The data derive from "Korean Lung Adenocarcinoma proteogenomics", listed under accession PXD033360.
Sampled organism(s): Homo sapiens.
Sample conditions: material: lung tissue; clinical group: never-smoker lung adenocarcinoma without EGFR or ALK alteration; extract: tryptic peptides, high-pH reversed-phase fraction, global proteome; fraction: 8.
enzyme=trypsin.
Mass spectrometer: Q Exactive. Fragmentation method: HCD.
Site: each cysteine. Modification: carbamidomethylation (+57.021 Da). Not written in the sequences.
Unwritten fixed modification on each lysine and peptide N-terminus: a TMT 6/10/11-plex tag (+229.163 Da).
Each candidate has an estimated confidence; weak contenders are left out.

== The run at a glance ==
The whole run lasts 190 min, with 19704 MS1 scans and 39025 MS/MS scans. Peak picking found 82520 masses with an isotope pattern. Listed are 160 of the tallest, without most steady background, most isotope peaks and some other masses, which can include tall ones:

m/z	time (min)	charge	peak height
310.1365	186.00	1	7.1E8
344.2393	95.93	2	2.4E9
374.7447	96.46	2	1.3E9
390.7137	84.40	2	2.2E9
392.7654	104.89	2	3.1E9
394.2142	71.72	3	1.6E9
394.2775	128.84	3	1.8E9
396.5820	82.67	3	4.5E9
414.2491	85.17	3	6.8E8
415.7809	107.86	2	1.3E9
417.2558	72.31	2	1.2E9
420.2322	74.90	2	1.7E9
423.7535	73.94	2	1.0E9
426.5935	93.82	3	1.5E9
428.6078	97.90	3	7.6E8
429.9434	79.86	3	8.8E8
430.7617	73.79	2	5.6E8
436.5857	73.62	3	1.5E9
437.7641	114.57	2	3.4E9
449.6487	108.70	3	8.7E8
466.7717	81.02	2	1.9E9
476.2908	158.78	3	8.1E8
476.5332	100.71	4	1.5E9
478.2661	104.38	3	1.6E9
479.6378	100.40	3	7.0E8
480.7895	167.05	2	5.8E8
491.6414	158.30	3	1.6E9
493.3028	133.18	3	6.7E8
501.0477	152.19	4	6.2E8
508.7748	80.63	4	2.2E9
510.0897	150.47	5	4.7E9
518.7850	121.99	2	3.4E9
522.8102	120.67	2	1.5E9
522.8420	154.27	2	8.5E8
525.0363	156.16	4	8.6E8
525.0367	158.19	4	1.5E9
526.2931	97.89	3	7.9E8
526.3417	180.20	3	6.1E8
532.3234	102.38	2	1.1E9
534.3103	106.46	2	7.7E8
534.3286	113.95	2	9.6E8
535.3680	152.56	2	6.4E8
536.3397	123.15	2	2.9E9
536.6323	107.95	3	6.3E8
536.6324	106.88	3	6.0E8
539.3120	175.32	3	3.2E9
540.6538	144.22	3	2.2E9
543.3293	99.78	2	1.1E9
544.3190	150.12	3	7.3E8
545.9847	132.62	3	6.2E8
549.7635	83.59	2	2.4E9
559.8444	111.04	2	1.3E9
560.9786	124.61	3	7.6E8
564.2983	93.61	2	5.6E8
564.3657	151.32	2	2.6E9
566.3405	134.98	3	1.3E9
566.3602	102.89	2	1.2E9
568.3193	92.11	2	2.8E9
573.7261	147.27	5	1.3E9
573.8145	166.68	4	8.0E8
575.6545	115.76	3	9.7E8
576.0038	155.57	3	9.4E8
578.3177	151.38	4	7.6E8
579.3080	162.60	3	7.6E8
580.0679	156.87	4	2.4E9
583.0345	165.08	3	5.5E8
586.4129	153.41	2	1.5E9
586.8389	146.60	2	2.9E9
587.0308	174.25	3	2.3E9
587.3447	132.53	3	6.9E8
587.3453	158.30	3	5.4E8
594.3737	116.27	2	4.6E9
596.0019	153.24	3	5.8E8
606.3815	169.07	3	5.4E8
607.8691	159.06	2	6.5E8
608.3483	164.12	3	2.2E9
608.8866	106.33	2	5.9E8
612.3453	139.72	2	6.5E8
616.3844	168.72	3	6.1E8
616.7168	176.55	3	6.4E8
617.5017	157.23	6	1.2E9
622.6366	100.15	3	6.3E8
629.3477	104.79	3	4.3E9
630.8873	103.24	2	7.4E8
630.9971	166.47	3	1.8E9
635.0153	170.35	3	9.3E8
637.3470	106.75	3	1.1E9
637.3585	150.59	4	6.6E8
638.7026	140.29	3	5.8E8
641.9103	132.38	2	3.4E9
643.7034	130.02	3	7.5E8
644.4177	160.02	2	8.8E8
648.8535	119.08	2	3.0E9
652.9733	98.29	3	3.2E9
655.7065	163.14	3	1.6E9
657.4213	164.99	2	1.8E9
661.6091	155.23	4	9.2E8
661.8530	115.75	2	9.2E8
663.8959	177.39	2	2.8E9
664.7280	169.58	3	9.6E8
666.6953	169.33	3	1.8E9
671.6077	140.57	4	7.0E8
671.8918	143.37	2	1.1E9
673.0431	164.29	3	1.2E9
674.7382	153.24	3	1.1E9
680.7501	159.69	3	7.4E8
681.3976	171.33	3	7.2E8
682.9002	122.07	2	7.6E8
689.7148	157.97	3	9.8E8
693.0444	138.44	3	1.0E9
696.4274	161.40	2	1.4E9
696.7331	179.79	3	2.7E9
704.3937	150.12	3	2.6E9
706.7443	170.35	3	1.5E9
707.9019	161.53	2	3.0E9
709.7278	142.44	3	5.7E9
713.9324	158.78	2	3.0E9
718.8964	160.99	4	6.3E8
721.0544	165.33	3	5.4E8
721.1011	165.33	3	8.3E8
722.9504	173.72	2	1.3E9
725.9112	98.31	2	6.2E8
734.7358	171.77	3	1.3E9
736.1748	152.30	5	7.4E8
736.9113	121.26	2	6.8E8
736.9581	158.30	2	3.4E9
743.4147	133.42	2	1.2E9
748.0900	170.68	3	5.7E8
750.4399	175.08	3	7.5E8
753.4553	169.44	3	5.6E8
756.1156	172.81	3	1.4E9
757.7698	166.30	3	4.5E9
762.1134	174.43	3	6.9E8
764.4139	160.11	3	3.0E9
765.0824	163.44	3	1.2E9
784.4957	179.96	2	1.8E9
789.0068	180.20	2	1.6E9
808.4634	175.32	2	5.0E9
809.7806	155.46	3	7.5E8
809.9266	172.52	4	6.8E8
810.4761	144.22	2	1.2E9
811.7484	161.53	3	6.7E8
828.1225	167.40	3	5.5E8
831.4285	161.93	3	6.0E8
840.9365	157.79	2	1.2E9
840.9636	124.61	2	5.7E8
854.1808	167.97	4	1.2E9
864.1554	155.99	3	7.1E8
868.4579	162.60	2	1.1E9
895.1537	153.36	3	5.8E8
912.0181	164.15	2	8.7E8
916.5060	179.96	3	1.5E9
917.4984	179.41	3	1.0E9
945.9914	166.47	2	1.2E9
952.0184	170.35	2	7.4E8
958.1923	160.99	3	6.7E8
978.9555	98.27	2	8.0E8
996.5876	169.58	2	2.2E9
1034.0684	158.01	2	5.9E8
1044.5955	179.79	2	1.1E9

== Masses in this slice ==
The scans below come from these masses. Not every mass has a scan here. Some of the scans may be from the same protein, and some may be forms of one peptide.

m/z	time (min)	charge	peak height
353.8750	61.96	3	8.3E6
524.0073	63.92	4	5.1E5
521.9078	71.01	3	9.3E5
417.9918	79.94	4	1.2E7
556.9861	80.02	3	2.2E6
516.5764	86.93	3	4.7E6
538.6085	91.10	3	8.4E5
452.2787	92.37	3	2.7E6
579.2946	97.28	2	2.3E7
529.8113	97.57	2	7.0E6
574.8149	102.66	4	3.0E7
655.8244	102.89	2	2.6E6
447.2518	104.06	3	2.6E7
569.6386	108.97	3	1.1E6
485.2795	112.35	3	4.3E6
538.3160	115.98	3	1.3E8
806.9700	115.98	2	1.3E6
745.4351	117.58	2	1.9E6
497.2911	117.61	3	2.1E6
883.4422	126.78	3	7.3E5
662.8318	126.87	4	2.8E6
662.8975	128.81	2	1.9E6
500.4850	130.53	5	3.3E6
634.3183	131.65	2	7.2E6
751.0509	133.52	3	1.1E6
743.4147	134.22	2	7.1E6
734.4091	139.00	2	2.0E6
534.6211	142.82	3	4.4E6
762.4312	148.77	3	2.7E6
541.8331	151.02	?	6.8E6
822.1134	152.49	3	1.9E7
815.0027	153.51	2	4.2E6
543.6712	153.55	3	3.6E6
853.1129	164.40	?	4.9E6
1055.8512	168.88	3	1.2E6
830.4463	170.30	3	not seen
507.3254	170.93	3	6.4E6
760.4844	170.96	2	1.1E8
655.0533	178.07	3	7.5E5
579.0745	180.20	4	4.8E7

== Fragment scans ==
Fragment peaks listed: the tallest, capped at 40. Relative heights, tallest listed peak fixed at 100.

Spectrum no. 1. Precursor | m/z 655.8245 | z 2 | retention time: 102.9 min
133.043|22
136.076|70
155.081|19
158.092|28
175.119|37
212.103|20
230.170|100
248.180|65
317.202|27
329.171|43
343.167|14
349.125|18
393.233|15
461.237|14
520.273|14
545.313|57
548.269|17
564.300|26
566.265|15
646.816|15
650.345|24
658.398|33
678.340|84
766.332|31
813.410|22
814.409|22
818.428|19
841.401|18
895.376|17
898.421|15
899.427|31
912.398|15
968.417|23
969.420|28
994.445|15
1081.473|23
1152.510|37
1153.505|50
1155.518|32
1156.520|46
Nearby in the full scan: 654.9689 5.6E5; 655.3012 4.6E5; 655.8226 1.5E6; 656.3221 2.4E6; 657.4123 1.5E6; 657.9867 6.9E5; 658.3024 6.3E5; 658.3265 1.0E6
Matched peaks: immonium C(cam) (133.043); y1-NH3 (158.092); y1 (175.119); cleaved tag (230.170); b1 (317.202); b3 (545.313); prec-H2O++ (646.816); b4 (658.398); y6 (766.332); b5 (818.428); y7 (895.376); y8 (994.445)
Proposed peptide: SVELCCASR (0.99)

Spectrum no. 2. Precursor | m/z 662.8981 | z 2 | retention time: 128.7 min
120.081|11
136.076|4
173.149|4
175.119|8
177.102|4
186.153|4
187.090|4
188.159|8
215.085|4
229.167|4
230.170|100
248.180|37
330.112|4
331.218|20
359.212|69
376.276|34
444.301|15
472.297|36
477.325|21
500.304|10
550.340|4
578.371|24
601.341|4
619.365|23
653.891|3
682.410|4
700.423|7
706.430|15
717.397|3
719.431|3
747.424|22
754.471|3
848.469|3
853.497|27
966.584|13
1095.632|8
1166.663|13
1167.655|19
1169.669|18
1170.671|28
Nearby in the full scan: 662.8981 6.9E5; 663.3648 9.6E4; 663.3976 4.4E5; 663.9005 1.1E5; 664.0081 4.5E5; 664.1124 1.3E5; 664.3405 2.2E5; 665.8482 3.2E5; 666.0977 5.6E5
Matched peaks: immonium F (120.081); cleaved tag (230.170); a1 (331.218); b1 (359.212); y1 (376.276); a2 (444.301); b2 (472.297); y2 (477.325); y3 (578.371); b3 (619.365); prec-H2O++ (653.891); y4 (706.430); a4 (719.431); b4 (747.424); b5 (848.469); y5 (853.497); y6 (966.584)
Proposed peptide: EIFQTTK (0.99)

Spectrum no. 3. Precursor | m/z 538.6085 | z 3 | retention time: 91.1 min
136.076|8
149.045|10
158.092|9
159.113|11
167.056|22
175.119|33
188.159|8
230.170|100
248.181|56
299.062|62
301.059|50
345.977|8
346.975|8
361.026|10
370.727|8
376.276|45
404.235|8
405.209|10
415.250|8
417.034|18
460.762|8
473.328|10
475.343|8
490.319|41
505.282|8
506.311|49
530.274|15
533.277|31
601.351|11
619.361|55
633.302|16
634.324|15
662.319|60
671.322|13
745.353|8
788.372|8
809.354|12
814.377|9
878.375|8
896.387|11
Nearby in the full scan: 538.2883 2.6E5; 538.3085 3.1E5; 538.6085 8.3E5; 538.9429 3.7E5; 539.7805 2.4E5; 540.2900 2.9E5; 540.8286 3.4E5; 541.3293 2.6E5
Matched peaks: cleaved tag (230.170); y1 (376.276); b2 (404.235); y2 (490.319); a3 (505.282); b3 (533.277); y3-H2O (601.351); y3 (619.361); a4 (634.324); b4 (662.319); b5-CH4SO (745.353); b5 (809.354); b6-H2O (878.375); b6 (896.387)
Proposed peptide: SSEEM(+15.99)SVENK (0.99)

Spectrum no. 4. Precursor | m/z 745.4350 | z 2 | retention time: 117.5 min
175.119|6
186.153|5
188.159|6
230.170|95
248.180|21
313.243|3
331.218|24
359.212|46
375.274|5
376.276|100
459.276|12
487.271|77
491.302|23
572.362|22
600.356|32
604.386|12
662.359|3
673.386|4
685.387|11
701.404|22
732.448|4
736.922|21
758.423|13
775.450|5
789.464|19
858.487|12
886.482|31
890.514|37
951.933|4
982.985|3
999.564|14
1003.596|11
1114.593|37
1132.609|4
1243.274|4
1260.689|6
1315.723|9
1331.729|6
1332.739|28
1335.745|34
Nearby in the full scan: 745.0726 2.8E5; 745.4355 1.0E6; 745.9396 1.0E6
Matched peaks: cleaved tag (230.170); a1 (331.218); b1 (359.212); y1 (376.276); a2 (459.276); b2 (487.271); y2 (491.302); a3 (572.362); b3 (600.356); y3 (604.386); b4 (701.404); y4 (732.448); prec-NH3++ (736.922); b5 (758.423); y5 (789.464); a6 (858.487); b6 (886.482); y6 (890.514); b7 (999.564); y7 (1003.596); b8 (1114.593)
Proposed peptide: EQITGQIDK (0.99)

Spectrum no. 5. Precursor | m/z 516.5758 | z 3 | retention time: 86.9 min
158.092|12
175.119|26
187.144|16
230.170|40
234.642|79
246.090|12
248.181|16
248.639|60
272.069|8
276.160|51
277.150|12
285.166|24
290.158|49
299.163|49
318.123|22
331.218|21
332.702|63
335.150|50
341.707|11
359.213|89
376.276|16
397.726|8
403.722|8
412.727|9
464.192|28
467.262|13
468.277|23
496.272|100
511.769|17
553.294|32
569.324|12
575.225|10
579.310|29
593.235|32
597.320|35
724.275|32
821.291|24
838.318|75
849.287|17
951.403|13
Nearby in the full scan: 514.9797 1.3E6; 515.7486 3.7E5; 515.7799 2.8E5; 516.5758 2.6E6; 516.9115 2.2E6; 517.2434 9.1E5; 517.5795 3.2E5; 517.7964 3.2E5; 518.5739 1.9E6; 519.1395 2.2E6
Matched peaks: y1-NH3 (158.092); y1 (175.119); cleaved tag (230.170); internal NM (246.090); b2++ (248.639); b3-H2O++ (290.158); b3++ (299.163); y2-NH3 (318.123); a1 (331.218); y2 (335.150); b1 (359.213); b5-H2O++ (403.722); b5++ (412.727); y3 (464.192); a2 (468.277); b2 (496.272); a3 (569.324); y4-H2O (575.225); b3-H2O (579.310); y4 (593.235); b3 (597.320); y5 (724.275); y6-NH3 (821.291); y6 (838.318); y7 (951.403)
Proposed peptide: EHTINMEECR (0.99)

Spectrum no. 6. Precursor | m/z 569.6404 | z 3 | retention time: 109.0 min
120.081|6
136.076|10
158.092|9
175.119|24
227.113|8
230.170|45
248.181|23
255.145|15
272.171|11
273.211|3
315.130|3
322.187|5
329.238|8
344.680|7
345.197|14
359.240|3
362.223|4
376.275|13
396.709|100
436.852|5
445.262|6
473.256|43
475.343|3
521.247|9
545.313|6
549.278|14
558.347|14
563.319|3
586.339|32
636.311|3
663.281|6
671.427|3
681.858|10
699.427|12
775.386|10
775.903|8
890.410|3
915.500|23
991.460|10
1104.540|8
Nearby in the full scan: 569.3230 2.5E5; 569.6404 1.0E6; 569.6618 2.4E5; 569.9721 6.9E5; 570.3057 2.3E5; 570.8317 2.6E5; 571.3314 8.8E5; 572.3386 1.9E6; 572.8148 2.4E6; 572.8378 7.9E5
Matched peaks: immonium Y (136.076); y1-NH3 (158.092); y1 (175.119); cleaved tag (230.170); y2-NH3 (255.145); y2 (272.171); y5-NH3++ (344.680); b1 (345.197); y6++ (396.709); a2 (445.262); b2 (473.256); internal SRYN (521.247); y4 (549.278); a3 (558.347); b3 (586.339); a4 (671.427); y11++ (681.858); b4 (699.427); y6-NH3 (775.386); y7-NH3 (890.410); b6 (915.500); y8-NH3 (991.460); y9-NH3 (1104.540)
Proposed peptide: DQILTDSRYNPR (0.99)

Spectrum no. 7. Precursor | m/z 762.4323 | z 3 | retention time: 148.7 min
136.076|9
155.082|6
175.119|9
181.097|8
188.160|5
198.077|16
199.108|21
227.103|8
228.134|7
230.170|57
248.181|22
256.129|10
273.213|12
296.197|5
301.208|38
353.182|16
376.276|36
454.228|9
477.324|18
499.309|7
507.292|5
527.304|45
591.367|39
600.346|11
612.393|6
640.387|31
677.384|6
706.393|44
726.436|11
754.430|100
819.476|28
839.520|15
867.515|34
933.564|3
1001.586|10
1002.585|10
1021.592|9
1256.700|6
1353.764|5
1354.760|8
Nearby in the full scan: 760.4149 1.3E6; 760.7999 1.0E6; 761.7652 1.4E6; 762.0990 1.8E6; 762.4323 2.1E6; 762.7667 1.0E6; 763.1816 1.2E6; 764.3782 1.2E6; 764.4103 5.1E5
Matched peaks: internal PG (155.082); internal PE-CO (199.108); internal PE (227.103); internal IN (228.134); cleaved tag (230.170); a1 (273.213); b1 (301.208); y1 (376.276); internal PEIN (454.228); y2 (477.324); a3 (499.309); b3 (527.304); y3 (591.367); a4 (612.393); b4 (640.387); y4 (706.393); a5 (726.436); b5 (754.430); y5 (819.476); a6 (839.520); b6 (867.515); y7-H2O (1001.586); y7-H2O 13C (1002.585); b8 (1021.592); y10-CH4SO (1256.700); y11-CH4SO (1353.764); y11-CH4SO 13C (1354.760)
Proposed peptide: APEINLPGPM(+15.99)SLIDNTK picked at isotope +1 (0.70); alternatively APEINLP(+15.99)GPMSLIDNTK picked at isotope +1 (0.10); alternatively APEINLPGP(+15.99)MSLIDNTK picked at isotope +1 (0.10)
Same sequence; the site is what is uncertain.

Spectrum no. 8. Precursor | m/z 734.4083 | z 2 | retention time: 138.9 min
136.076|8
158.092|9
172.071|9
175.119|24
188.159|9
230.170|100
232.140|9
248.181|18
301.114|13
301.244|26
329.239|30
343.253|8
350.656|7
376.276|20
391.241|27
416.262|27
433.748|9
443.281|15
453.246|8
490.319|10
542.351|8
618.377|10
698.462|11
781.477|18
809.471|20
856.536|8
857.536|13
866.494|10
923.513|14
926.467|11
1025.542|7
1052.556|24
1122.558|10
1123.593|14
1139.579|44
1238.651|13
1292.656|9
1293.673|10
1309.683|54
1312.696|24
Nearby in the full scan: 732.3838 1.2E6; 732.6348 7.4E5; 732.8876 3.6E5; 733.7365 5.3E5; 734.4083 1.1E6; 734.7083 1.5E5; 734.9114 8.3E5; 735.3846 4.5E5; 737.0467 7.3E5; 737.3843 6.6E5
Matched peaks: y1-NH3 (158.092); y1 (175.119); cleaved tag (230.170); y2 (232.140); a1 (301.244); b1 (329.239); y4 (416.262); b2 (443.281); b3 (542.351); a6 (781.477); b6 (809.471); b7 (866.494); b8 (923.513); y10 (926.467); y11 (1025.542); b9 (1052.556); y12-NH3 (1122.558); b10 (1123.593); y12 (1139.579)
Proposed peptide: VNVD(-18.01)AVGGEALGR (0.85); alternatively something unlisted (0.15)

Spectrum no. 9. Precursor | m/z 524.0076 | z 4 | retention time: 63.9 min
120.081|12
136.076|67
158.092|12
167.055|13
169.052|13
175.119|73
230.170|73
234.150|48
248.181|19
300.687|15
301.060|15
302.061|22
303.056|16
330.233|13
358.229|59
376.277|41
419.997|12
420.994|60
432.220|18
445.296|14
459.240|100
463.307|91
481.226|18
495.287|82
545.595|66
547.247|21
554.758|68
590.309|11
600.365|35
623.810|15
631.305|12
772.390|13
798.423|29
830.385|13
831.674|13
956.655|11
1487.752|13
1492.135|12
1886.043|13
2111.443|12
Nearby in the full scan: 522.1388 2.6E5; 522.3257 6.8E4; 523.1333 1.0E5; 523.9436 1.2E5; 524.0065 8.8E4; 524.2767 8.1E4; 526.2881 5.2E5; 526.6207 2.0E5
Matched peaks: immonium F (120.081); y1-NH3 (158.092); y1 (175.119); cleaved tag (230.170); y3 (432.220); b2 (459.240); y8++ (481.226); y13+++ (545.595); y4 (547.247); y9++ (554.758); b8++ (623.810)
Proposed peptide: NDNRQQFNSGRDQER (0.95)

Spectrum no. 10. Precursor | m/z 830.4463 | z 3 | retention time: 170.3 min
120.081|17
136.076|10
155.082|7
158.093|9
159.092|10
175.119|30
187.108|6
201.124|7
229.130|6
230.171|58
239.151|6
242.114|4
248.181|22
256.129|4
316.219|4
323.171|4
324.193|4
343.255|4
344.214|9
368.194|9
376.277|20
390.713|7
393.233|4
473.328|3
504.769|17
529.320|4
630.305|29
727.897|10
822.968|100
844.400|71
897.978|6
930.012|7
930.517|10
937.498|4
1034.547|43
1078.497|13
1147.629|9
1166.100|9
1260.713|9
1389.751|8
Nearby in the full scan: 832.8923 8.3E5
Matched peaks: immonium F (120.081); internal PG (155.082); y1-NH3 (158.093); y1 (175.119); internal SV (187.108); y2-NH3 (229.130); cleaved tag (230.171); internal PGS (242.114); a1 (316.219); b1 (344.214); b5 (630.305); b12++ (727.897); y15++ (822.968); b7 (844.400); b16++ (897.978); y17++ (930.012); y17++ 13C (930.517); y9 (937.498); y10 (1034.547); y11 (1147.629); y12 (1260.713); y13 (1389.751)
Proposed peptide: NGGGDVDVRELLPGSVMLGFAR picked at isotope +1 (0.90)

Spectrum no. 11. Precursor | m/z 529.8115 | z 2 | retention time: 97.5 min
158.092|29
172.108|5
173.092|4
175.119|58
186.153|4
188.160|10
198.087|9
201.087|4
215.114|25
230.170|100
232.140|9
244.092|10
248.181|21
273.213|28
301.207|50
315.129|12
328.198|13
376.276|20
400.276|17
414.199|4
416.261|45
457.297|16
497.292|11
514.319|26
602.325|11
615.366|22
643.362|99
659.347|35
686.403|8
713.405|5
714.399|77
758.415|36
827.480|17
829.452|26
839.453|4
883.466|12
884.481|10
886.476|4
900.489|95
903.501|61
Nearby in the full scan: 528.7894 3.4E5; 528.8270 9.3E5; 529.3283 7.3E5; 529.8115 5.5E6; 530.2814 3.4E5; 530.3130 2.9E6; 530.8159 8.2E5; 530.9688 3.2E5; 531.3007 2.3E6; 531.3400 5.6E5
Against scan 8, the neutral mass is about 409.19 Da lighter. The peaks in common include scan 8's y1, y2 and y4. Moved by the same mass: that scan's b6 to 400.276 (b2 here), b7 to 457.297 (b3 here), b8 to 514.319 (b4 here), b9 to 643.362 (b5 here), b10 to 714.399 (b6 here).
Matched peaks: y1-NH3 (158.092); internal EA-CO (173.092); y1 (175.119); internal EA (201.087); y2-NH3 (215.114); cleaved tag (230.170); y2 (232.140); internal GGE (244.092); a1 (273.213); b1 (301.207); internal GGEA (315.129); y3-NH3 (328.198); b2 (400.276); y4 (416.261); b3 (457.297); b4 (514.319); y6 (602.325); a5 (615.366); b5 (643.362); y7 (659.347); a6 (686.403); b6 (714.399); y8 (758.415); b7 (827.480)
Proposed peptide: AVGGEALGR (0.99)

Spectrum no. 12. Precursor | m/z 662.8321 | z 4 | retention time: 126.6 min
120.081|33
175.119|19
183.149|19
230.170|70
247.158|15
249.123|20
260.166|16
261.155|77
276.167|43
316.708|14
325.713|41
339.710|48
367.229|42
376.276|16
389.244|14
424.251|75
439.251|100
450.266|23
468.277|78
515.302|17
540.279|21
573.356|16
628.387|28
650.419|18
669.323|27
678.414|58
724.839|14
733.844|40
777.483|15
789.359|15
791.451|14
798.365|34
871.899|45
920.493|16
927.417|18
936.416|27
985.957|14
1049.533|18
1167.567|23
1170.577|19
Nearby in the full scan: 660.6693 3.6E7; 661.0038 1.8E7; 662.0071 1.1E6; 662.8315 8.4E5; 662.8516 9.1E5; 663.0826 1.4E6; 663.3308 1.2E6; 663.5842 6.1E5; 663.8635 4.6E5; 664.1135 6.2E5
Matched peaks: immonium F (120.081); cleaved tag (230.170); b4++ (339.710); b1 (367.229); b5++ (389.244); y5++ (439.251); b2-H2O (450.266); b2 (468.277); y7++ (540.279); a4 (650.419); y9++ (669.323); b4 (678.414); y10-H2O++ (724.839); y10++ (733.844); b5 (777.483); y11-H2O++ (789.359); y11++ (798.365); y12++ (871.899); y13-H2O++ (927.417); y13++ (936.416); y14++ (985.957)
Proposed peptide: HTPLVEFEEEESDKRESE (0.99)

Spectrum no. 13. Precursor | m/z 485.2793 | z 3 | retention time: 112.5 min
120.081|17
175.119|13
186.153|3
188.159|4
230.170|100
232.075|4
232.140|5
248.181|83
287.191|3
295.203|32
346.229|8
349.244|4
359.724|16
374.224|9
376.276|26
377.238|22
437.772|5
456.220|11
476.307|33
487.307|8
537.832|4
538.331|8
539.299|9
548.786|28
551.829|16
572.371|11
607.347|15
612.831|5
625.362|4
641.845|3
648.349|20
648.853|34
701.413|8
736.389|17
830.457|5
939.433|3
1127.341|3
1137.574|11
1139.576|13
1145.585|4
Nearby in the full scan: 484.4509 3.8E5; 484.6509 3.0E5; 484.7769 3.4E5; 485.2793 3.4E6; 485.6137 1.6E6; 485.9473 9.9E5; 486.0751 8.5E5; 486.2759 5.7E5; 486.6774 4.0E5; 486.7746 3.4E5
Matched peaks: immonium F (120.081); cleaved tag (230.170); y3++ (295.203); a1 (349.244); y4++ (359.724); y1 (376.276); b1 (377.238); b2 (476.307); y7++ (539.299); y3-NH3 (572.371); b3 (607.347); y4-NH3 (701.413); b4 (736.389); y5-NH3 (830.457)
Proposed peptide: FVMEEGRK (0.99)

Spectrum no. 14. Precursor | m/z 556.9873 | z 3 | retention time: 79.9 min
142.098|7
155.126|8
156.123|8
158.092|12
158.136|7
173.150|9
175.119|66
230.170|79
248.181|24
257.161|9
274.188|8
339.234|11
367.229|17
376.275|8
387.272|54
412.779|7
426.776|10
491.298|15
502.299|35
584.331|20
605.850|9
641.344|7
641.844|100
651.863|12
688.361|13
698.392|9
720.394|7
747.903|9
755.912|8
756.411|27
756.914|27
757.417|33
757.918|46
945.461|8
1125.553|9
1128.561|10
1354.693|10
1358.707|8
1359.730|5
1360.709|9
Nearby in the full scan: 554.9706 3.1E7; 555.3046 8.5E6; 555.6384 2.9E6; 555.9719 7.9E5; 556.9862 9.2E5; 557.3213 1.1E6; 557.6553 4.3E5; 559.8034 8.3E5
Matched peaks: y1-NH3 (158.092); y1 (175.119); cleaved tag (230.170); y2-NH3 (257.161); y2 (274.188); a1 (339.234); b1 (367.229); y3 (387.272); b3++ (426.776); b4++ (491.298); y4 (502.299); b6++ (584.331); b7++ (641.844); y9++ (651.863); y6 (688.361); b8++ (698.392); y8 (945.461)
Proposed peptide: HKQEADDIVR (0.99)

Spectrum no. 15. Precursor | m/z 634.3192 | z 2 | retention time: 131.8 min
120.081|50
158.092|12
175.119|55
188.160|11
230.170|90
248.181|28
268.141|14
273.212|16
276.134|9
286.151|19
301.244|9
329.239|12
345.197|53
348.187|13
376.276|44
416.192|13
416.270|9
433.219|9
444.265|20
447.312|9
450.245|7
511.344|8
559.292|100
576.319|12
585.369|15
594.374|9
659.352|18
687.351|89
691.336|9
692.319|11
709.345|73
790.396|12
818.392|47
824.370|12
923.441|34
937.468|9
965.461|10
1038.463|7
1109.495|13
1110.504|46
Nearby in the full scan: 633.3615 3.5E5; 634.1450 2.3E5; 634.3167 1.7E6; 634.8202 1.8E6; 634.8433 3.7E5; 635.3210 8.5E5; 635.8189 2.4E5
Matched peaks: immonium F (120.081); y1-NH3 (158.092); y1 (175.119); cleaved tag (230.170); internal FQ (276.134); y2-NH3 (286.151); b1 (345.197); a2 (416.270); y3-NH3 (433.219); b2 (444.265); y3 (450.245); b3 (559.292); a4 (659.352); b4 (687.351); y5-NH3 (692.319); y5 (709.345); a5 (790.396); b5 (818.392); y6 (824.370); y7 (923.441); a6 (937.468); b6 (965.461)
Proposed peptide: DVDQMFQR (0.99)

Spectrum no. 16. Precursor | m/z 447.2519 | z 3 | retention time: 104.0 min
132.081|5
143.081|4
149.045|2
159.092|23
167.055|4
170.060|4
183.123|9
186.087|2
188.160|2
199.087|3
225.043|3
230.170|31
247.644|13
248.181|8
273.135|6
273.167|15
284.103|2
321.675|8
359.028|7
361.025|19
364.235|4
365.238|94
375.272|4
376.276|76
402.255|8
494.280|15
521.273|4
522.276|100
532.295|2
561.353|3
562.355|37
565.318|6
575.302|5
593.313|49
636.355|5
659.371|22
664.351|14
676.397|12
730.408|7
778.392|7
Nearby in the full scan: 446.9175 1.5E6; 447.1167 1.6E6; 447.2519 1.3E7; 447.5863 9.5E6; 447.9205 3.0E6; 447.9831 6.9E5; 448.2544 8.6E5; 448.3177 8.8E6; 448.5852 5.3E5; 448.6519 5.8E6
Matched peaks: internal AA (143.081); immonium W (159.092); internal AN (186.087); cleaved tag (230.170); y2-NH3++ (273.167); a1 (365.238); y1 (376.276); a2 (494.280); b2 (522.276); y2 (562.355); a3 (565.318); b3-H2O (575.302); b3 (593.313); a4 (636.355); y3-NH3 (659.371); b4 (664.351); y3 (676.397); y4-NH3 (730.408); b5 (778.392)
Proposed peptide: YEAANWK (0.98)

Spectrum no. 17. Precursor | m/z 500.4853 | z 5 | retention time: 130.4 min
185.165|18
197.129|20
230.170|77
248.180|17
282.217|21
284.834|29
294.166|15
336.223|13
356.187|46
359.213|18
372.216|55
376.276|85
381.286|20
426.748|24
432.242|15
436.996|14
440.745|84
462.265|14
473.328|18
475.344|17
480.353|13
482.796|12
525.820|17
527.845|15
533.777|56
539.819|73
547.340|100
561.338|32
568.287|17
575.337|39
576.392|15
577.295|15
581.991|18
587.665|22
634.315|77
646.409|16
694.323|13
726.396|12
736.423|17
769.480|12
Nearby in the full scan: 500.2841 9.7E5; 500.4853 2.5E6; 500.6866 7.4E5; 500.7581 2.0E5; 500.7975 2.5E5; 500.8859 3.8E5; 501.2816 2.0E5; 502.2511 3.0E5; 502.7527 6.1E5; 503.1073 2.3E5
Matched peaks: cleaved tag (230.170); b5+++ (294.166); b7+++ (356.187); b1 (359.213); b4++ (372.216); y1 (376.276); b5++ (440.745); b7++ (533.777); y3 (547.340); b8-H2O++ (568.287); b8++ (577.295); b9++ (634.315); y4 (646.409); b4-NH3 (726.396)
Proposed peptide: ELRDHADSNIVIM(+15.99)LVGNK (0.90)

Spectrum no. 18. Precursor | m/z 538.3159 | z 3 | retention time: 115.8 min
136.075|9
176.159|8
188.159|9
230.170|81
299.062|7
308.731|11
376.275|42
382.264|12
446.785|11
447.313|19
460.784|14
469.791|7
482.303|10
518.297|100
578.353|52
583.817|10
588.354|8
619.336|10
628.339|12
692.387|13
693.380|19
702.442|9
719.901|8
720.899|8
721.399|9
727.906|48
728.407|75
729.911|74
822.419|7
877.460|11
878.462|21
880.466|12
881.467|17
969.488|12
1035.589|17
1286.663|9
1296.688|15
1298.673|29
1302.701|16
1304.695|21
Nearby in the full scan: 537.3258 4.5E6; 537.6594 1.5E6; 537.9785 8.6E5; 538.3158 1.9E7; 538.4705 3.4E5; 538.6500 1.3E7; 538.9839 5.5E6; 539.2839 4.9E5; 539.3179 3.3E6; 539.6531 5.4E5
Matched peaks: cleaved tag (230.170); y1 (376.275); y2 (447.313); b4++ (460.784); b5++ (518.297); y3 (578.353); b6++ (583.817); b7++ (619.336); y4 (693.380); y5 (822.419); y6 (969.488); b5 (1035.589)
Proposed peptide: GKFEDMAK (0.99)

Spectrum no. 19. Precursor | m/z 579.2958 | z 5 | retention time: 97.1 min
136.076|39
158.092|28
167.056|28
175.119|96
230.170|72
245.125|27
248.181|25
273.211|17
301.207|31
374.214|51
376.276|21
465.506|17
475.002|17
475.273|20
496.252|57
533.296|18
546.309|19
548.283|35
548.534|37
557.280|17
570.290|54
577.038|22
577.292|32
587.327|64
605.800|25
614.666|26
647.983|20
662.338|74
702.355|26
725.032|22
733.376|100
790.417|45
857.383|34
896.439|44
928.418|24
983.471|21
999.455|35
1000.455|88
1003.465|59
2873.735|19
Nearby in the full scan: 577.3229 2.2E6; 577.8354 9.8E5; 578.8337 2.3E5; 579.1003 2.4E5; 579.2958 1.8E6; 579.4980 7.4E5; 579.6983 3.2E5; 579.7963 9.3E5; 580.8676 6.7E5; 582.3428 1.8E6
Matched peaks: y1-NH3 (158.092); y1 (175.119); cleaved tag (230.170); a1 (273.211); b1 (301.207); y3 (374.214); b3 (475.273); b4 (546.309); y6 (587.327); y18+++ (647.983); y7 (702.355)
Proposed peptide: ASSATFRPVIRGDRDESDDGGVAQR picked at isotope +1 (0.90)

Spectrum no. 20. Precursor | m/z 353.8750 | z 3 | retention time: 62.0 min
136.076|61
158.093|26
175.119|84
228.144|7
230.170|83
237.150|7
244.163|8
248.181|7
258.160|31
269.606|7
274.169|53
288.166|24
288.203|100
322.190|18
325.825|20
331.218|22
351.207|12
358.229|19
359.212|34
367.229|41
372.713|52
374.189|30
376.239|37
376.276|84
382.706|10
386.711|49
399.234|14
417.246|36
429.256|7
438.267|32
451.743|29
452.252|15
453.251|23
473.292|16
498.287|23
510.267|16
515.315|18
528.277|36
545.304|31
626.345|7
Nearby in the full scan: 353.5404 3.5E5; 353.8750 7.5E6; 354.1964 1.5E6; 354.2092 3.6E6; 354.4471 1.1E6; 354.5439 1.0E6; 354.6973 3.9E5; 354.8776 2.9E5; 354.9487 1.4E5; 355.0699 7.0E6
Matched peaks: y1-NH3 (158.093); y1 (175.119); cleaved tag (230.170); b2++ (258.160); y2 (288.203); b4++ (322.190); b5++ (386.711); y3-H2O (399.234); y3 (417.246); b2-NH3 (498.287); b2 (515.315); y5-NH3 (528.277); y5 (545.304); b4-NH3 (626.345)
Proposed peptide: REGAEIR (0.55); alternatively something unlisted (0.45)

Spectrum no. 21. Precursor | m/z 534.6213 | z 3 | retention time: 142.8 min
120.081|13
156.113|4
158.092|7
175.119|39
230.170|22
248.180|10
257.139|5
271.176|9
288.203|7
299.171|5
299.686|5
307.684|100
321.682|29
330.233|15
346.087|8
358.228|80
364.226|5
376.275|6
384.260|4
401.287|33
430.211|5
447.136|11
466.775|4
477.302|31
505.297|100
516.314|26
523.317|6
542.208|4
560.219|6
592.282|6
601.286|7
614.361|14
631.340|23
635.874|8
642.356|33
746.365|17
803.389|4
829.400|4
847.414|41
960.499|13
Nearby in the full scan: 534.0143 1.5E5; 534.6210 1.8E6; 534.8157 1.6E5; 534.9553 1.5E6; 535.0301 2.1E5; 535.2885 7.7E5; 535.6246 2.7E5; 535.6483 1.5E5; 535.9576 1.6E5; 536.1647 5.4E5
Matched peaks: immonium F (120.081); y1-NH3 (158.092); y1 (175.119); cleaved tag (230.170); y2-NH3 (271.176); y2 (288.203); b3++ (321.682); a1 (330.233); internal DDD (346.087); b1 (358.228); y3-NH3 (384.260); y3 (401.287); internal TDDD (447.136); a2 (477.302); b2 (505.297); y4 (516.314); b8-H2O++ (592.282); b8++ (601.286); a3 (614.361); y5 (631.340); b3 (642.356); y6 (746.365); y7-H2O (829.400); y7 (847.414); y8 (960.499)
Proposed peptide: QFHLTDDDLLR (0.99)

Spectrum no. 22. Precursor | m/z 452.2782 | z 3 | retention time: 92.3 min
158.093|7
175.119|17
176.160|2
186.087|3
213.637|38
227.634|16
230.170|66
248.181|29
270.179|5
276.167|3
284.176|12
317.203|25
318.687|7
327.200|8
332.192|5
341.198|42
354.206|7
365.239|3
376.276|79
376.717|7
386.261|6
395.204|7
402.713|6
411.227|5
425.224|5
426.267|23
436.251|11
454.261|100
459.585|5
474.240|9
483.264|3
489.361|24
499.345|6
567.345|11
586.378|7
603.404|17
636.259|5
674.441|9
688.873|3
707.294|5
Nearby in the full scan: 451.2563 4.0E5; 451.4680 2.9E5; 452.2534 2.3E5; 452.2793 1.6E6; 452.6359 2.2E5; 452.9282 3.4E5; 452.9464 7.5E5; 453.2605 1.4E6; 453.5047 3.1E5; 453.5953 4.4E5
Matched peaks: internal NA-CO (158.093); internal NA (186.087); b2++ (227.634); cleaved tag (230.170); b3++ (284.176); b1 (317.203); b4-H2O++ (332.192); b4++ (341.198); y1 (376.276); b5++ (376.717); b6-NH3++ (425.224); a2 (426.267); b2-H2O (436.251); b2 (454.261); y2 (489.361); b3 (567.345); y3-NH3 (586.378); y3 (603.404); y4 (674.441)
Proposed peptide: SHLNANIK (0.99)

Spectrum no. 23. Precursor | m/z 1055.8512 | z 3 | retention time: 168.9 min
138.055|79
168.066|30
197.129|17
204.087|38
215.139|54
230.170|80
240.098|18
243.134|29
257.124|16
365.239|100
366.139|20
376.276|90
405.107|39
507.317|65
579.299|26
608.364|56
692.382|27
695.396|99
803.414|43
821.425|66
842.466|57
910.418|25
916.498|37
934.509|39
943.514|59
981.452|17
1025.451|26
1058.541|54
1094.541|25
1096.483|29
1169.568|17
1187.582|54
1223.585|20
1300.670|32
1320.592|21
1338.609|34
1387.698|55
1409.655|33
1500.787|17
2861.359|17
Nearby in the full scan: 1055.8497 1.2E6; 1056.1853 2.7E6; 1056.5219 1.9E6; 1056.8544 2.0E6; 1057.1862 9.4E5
Matched peaks: internal LE-CO (215.139); cleaved tag (230.170); internal LE (243.134); internal QQ (257.124); y1 (376.276); internal CED (405.107); y2 (507.317); y3 (608.364); y4 (695.396); b5-H2O (803.414); b5 (821.425); y5 (842.466); b6-H2O (916.498); b6 (934.509); y6 (943.514); y7 (1058.541); b7 (1094.541); y8-H2O (1169.568); y8 (1187.582); b8 (1223.585); y9 (1300.670); b9-H2O (1320.592); b9 (1338.609); y10 (1387.698); b10 (1409.655); y11 (1500.787)
Proposed peptide: ELADYLCEDAQQLSLEDTFSTMK (0.99)

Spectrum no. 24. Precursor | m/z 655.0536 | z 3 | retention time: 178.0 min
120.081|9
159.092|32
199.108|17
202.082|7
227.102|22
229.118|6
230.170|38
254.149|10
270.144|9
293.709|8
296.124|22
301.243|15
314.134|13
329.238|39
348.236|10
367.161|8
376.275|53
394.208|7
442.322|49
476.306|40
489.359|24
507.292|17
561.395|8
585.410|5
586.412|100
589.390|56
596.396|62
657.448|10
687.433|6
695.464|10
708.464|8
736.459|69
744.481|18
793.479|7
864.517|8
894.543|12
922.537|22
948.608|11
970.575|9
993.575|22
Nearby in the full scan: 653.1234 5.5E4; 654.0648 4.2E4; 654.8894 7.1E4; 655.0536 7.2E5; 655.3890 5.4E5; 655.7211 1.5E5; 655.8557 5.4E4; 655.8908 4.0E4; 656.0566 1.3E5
Matched peaks: immonium F (120.081); immonium W (159.092); internal PE-CO (199.108); internal PE (227.102); cleaved tag (230.170); y3++ (293.709); internal PES-H2O (296.124); a1 (301.243); internal PES (314.134); b1 (329.238); y1 (376.275); b2 (476.306); y2 (489.359); a3 (561.395); y3 (586.412); b3 (589.390); y4 (657.448); a4 (708.464); b4 (736.459); y5 (744.481); a5 (894.543); b5 (922.537); y7 (970.575); b6 (993.575)
Proposed peptide: VFIFWAPESAPLK (0.99)

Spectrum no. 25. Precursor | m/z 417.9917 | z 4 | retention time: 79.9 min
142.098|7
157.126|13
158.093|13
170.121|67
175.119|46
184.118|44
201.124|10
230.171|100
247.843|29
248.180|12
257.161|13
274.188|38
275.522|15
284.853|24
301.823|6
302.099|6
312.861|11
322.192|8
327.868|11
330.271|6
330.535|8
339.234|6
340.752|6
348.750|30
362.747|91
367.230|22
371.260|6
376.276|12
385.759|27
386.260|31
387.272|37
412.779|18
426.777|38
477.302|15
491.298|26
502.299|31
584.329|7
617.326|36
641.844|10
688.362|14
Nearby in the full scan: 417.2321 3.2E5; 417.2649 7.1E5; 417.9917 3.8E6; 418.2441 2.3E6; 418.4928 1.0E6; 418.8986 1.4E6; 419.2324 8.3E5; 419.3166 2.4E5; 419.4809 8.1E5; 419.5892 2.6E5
Same neutral mass as scan 14, at another charge and at about the same time. The peaks in common include that scan's b4++, b6++, b7++, y1, y2, y3, y4 and y6.
Matched peaks: y1-NH3 (158.093); y1 (175.119); b1++ (184.118); cleaved tag (230.171); y2-NH3 (257.161); y2 (274.188); b3+++ (284.853); internal ADD (302.099); b4+++ (327.868); a1 (339.234); b2++ (362.747); b1 (367.230); y3 (387.272); b3++ (426.777); b4++ (491.298); y4 (502.299); b6++ (584.329); y5 (617.326); b7++ (641.844); y6 (688.362)
Proposed peptide: HKQEADDIVR (0.99)

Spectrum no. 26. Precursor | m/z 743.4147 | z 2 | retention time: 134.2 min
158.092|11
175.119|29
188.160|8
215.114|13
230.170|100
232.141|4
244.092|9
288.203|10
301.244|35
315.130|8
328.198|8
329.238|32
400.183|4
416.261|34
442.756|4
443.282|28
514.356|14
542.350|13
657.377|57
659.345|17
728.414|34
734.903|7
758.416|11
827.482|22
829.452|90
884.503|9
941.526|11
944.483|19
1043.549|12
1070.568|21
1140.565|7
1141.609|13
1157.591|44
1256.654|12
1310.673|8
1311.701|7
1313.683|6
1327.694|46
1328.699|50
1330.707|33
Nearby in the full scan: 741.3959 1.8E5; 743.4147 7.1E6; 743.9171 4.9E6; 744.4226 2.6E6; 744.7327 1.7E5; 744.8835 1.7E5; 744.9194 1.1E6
Compared with scan 8, this peptide measures about 18.01 Da heavier. The peaks in common include scan 8's b1, b2, b3, y1, y2 and y4. Shifted by that mass: scan 8's b6 to 827.482, b7 to 884.503, b8 to 941.526, b9 to 1070.568, b10 to 1141.609.
Matched peaks: y1-NH3 (158.092); y1 (175.119); y2-NH3 (215.114); cleaved tag (230.170); y2 (232.141); internal GGE (244.092); a1 (301.244); internal GGEA (315.130); y3-NH3 (328.198); b1 (329.238); internal NVDA (400.183); y4 (416.261); b2 (443.282); a3 (514.356); b3 (542.350); b4 (657.377); y7 (659.345); b5 (728.414); prec-NH3++ (734.903); y8 (758.416); b6 (827.482); y9 (829.452); b7 (884.503); b8 (941.526); y10 (944.483); y11 (1043.549); b9 (1070.568); y12-NH3 (1140.565); b10 (1141.609); y12 (1157.591); b12 (1311.701)
Proposed peptide: VNVDAVGGEALGR (0.99)

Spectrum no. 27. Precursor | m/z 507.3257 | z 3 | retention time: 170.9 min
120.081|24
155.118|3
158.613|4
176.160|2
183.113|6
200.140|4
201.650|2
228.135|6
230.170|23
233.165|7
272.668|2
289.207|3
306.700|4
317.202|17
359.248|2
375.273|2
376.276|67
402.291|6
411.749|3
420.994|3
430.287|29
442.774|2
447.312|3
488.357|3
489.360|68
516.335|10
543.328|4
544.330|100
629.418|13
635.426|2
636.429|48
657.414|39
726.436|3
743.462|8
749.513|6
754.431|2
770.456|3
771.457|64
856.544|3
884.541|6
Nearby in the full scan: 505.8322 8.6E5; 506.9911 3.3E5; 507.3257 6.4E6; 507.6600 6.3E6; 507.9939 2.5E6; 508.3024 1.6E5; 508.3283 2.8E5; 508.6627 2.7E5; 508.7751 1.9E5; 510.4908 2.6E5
Matched peaks: immonium F (120.081); internal LN-CO (200.140); internal LN (228.135); cleaved tag (230.170); a1 (289.207); b1 (317.202); y1-NH3 (359.248); y1 (376.276); a2 (402.291); b2 (430.287); y2 (489.360); a3 (516.335); b3 (544.330); a4 (629.418); y3 (636.429); b4 (657.414); a5 (743.462); y4 (749.513); b5-NH3 (754.431); b5 (771.457); a6 (856.544); b6 (884.541)
Proposed peptide: SLNLNIFLK (0.99)

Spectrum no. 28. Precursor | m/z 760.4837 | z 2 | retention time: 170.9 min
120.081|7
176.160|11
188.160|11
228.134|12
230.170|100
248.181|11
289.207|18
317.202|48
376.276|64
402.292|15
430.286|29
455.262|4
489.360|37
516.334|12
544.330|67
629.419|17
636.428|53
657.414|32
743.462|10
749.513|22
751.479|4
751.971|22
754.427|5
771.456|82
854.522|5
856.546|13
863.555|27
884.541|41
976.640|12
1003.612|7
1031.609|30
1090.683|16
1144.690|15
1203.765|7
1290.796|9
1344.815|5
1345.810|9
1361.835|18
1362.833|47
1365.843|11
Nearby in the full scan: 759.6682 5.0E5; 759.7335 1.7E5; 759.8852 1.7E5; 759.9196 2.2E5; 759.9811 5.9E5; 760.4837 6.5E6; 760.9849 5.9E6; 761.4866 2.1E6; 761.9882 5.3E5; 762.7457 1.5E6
The same neutral mass as scan 27, at another charge and at about the same time. The peaks in common include that scan's b3, b4, b5, b6, y1, y2, y3 and y4.
Matched peaks: immonium F (120.081); internal LN (228.134); cleaved tag (230.170); a1 (289.207); b1 (317.202); y1 (376.276); a2 (402.292); b2 (430.286); internal LNLN (455.262); y2 (489.360); a3 (516.334); b3 (544.330); a4 (629.419); y3 (636.428); b4 (657.414); a5 (743.462); y4 (749.513); prec-H2O++ (751.479); prec-NH3++ (751.971); b5-NH3 (754.427); b5 (771.456); a6 (856.546); y5 (863.555); b6 (884.541); y6 (976.640); a7 (1003.612); b7 (1031.609); y7 (1090.683); b8 (1144.690); y8 (1203.765)
Proposed peptide: SLNLNIFLK (0.99)

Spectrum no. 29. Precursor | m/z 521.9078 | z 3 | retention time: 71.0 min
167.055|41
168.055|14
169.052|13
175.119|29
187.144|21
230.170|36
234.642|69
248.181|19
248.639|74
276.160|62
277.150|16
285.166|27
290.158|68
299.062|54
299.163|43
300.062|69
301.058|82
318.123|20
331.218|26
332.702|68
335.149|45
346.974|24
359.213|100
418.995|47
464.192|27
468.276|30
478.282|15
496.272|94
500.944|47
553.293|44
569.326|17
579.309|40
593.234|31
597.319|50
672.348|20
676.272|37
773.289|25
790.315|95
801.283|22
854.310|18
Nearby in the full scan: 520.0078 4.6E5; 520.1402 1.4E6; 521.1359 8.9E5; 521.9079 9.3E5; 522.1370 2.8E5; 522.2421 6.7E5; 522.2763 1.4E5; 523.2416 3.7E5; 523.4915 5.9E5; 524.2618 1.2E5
Relative to scan 5, the neutral mass is about 16.00 Da heavier. The peaks in common include scan 5's b2, b2++, b3, b3++, y1, y2, y3 and y4. Moved by the same mass: that scan's y6 to 854.310.
Matched peaks: y1 (175.119); cleaved tag (230.170); b2++ (248.639); b3-H2O++ (290.158); b3++ (299.163); y2-NH3 (318.123); a1 (331.218); y2 (335.149); b1 (359.213); y3 (464.192); a2 (468.276); b2 (496.272); a3 (569.326); b3-H2O (579.309); y4 (593.234); b3 (597.319); y5-CH4SO (676.272); y6-CH4SO (790.315); y6 (854.310)
Proposed peptide: EHTINM(+15.99)EECR (0.99)

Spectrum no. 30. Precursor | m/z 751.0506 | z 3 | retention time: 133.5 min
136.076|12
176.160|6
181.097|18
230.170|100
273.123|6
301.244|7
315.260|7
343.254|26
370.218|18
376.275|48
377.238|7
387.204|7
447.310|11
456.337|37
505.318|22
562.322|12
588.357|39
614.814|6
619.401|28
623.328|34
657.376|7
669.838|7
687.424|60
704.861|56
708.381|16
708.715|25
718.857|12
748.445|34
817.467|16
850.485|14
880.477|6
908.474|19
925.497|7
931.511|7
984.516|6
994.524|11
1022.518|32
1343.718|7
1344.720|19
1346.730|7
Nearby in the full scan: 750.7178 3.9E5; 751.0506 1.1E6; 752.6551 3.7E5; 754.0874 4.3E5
Matched peaks: immonium Y (136.076); cleaved tag (230.170); a1 (315.260); b1 (343.254); y1 (376.275); b2 (456.337); y2 (505.318); y3-CH4SO (588.357); b3 (619.401); y4-CH4SO (687.424); b4 (748.445); y5-CH4SO (850.485); a5 (880.477); b5 (908.474); a6 (994.524); b6 (1022.518)
Proposed peptide: LLYECNPM(+15.99)AYVM(+15.99)EK (0.90)

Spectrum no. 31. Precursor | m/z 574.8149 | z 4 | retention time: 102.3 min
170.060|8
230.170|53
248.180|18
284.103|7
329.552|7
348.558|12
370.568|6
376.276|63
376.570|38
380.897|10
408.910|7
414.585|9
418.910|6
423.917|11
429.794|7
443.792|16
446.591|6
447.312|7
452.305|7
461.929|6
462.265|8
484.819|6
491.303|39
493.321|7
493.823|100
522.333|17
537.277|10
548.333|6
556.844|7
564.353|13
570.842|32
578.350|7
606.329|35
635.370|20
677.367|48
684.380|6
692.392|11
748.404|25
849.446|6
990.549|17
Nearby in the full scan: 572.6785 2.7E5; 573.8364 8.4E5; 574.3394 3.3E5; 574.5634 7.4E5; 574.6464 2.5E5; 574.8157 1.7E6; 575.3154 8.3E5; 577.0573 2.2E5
Matched peaks: cleaved tag (230.170); y1 (376.276); b4++ (443.792); y2 (491.303); y3 (606.329); y4 (677.367); y5 (748.404); y6 (849.446)
Proposed peptide: KLGEM(+15.99)WNNTAADDK (0.90)

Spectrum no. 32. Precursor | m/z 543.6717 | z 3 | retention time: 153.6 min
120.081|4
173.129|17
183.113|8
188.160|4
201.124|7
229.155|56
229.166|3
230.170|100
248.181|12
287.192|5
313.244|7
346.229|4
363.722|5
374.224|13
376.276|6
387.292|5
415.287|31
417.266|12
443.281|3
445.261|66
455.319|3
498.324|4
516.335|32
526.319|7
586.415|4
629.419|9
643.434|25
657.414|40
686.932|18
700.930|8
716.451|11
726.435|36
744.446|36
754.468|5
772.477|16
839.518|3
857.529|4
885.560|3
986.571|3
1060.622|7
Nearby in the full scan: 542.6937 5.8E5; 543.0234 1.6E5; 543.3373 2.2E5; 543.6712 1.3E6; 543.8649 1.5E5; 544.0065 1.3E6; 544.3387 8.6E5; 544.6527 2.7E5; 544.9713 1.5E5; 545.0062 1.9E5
Matched peaks: internal IS-CO (173.129); internal IS-H2O (183.113); internal IS (201.124); y2 (229.155); cleaved tag (230.170); b1 (287.192); a2 (346.229); b2 (374.224); internal GK-CO (387.292); internal GK (415.287); a3 (417.266); y6++ (443.281); b3 (445.261); internal KP (455.319); b4-H2O (526.319); y3 (586.415); a5 (629.419); y4 (643.434); b5 (657.414); b10++ (700.930); a6 (716.451); b6-H2O (726.435); b6 (744.446); y5-H2O (754.468); y5 (772.477); b7-H2O (839.518); b7 (857.529); y6 (885.560); b8 (986.571)
Proposed peptide: GSAVISLEGKPL (0.99)

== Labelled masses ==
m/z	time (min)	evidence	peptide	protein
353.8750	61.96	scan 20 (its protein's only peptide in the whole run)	REGAEIR (uncertain)	PLB1 (or a close relative), if the peptide is right (rests on one peptide)
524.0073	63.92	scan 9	NDNRQQFNSGRDQER	SCAF4
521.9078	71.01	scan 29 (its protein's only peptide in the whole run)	EHTINM(+15.99)EECR	IFI35 (rests on one peptide)
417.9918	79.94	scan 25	HKQEADDIVR	LAMC1
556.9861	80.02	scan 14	HKQEADDIVR	LAMC1
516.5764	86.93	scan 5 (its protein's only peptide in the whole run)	EHTINMEECR	IFI35 (rests on one peptide)
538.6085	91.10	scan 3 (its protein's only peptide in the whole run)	SSEEM(+15.99)SVENK	PPP4R1 (rests on one peptide)
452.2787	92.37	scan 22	SHLNANIK	NDUFA9
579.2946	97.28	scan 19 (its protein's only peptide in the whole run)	ASSATFRPVIRGDRDESDDGGVAQR picked at isotope +1	CEP170B (rests on one peptide)
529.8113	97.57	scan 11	AVGGEALGR	HBD (or a close relative)
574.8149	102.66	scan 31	KLGEM(+15.99)WNNTAADDK	HMGB1 (or a close relative)
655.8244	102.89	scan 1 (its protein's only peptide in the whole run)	SVELCCASR	CEP170B (rests on one peptide)
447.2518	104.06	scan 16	YEAANWK	PSMA6
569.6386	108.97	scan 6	DQILTDSRYNPR	WASHC5
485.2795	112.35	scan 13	FVMEEGRK	FBP1
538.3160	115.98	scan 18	GKFEDMAK	HMGB1 (or a close relative)
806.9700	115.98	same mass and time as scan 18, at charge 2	GKFEDMAK	HMGB1 (or a close relative)
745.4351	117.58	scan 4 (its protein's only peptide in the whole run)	EQITGQIDK	RBBP6 (rests on one peptide)
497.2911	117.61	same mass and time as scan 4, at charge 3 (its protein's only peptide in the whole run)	EQITGQIDK	RBBP6 (rests on one peptide)
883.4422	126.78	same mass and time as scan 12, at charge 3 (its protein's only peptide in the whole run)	HTPLVEFEEEESDKRESE	MCCC1 (rests on one peptide)
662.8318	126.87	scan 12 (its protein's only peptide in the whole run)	HTPLVEFEEEESDKRESE	MCCC1 (rests on one peptide)
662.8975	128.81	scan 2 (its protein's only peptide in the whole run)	EIFQTTK	NOL8 (rests on one peptide)
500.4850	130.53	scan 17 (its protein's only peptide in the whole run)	ELRDHADSNIVIM(+15.99)LVGNK	RAB11B (or a close relative) (rests on one peptide)
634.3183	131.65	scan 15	DVDQMFQR	GBP2
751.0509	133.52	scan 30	LLYECNPM(+15.99)AYVM(+15.99)EK	FBP1
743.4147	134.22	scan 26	VNVDAVGGEALGR	HBD (or a close relative)
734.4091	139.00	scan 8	VNVD(-18.01)AVGGEALGR	HBD (or a close relative)
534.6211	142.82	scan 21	QFHLTDDDLLR	GBE1
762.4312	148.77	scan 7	APEINLPGPM(+15.99)SLIDNTK picked at isotope +1 (site uncertain)	GBP2
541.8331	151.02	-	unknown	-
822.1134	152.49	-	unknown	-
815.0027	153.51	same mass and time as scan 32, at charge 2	GSAVISLEGKPL	CFL1
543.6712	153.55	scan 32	GSAVISLEGKPL	CFL1
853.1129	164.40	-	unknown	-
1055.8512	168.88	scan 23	ELADYLCEDAQQLSLEDTFSTMK	INF2
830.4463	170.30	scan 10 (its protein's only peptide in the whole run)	NGGGDVDVRELLPGSVMLGFAR picked at isotope +1	IFI35 (rests on one peptide)
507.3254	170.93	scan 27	SLNLNIFLK	INF2
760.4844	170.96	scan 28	SLNLNIFLK	INF2
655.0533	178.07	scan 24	VFIFWAPESAPLK	CFL1 (or a close relative)
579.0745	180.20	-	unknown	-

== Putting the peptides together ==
- Scans 1 and 19: 2 peptides of Centrosomal protein of 170 kDa protein B (CEP170B, Q9Y4F5). These scans cover residues 603-627 and 1199-1207 of its 1589 residues.
- Scans 5, 10 and 29: 2 peptides of Interferon-induced 35 kDa protein (IFI35, P80217). These scans cover residues 99-108 and 164-185 of its 286 residues.
- Scans 7 and 15: 2 peptides of Guanylate-binding protein 2 (GBP2, P32456). These scans cover residues 2-18 and 373-380 of its 591 residues.
- Scans 8, 11 and 26: 2 peptides of Hemoglobin subunit delta (HBD, P02042). These scans cover residues 19-31 of its 147 residues.
- Scans 13 and 30: 2 peptides of Fructose-1,6-bisphosphatase 1 (FBP1, P09467). These scans cover residues 17-24 and 278-291 of its 338 residues.
- Scans 18 and 31: 2 peptides of High mobility group protein B1 (HMGB1, P09429). These scans cover residues 58-65 and 128-141 of its 215 residues. Each could also come from a close relative.
- Scans 23, 27 and 28: 2 peptides of Inverted formin-2 (INF2, Q27J81). These scans cover residues 638-646 and 892-914 of its 1249 residues.
- Scans 24 and 32: 2 peptides of Cofilin-1 (CFL1, P23528). These scans cover residues 100-112 and 155-166 of its 166 residues. 1 of the peptides could also come from a close relative.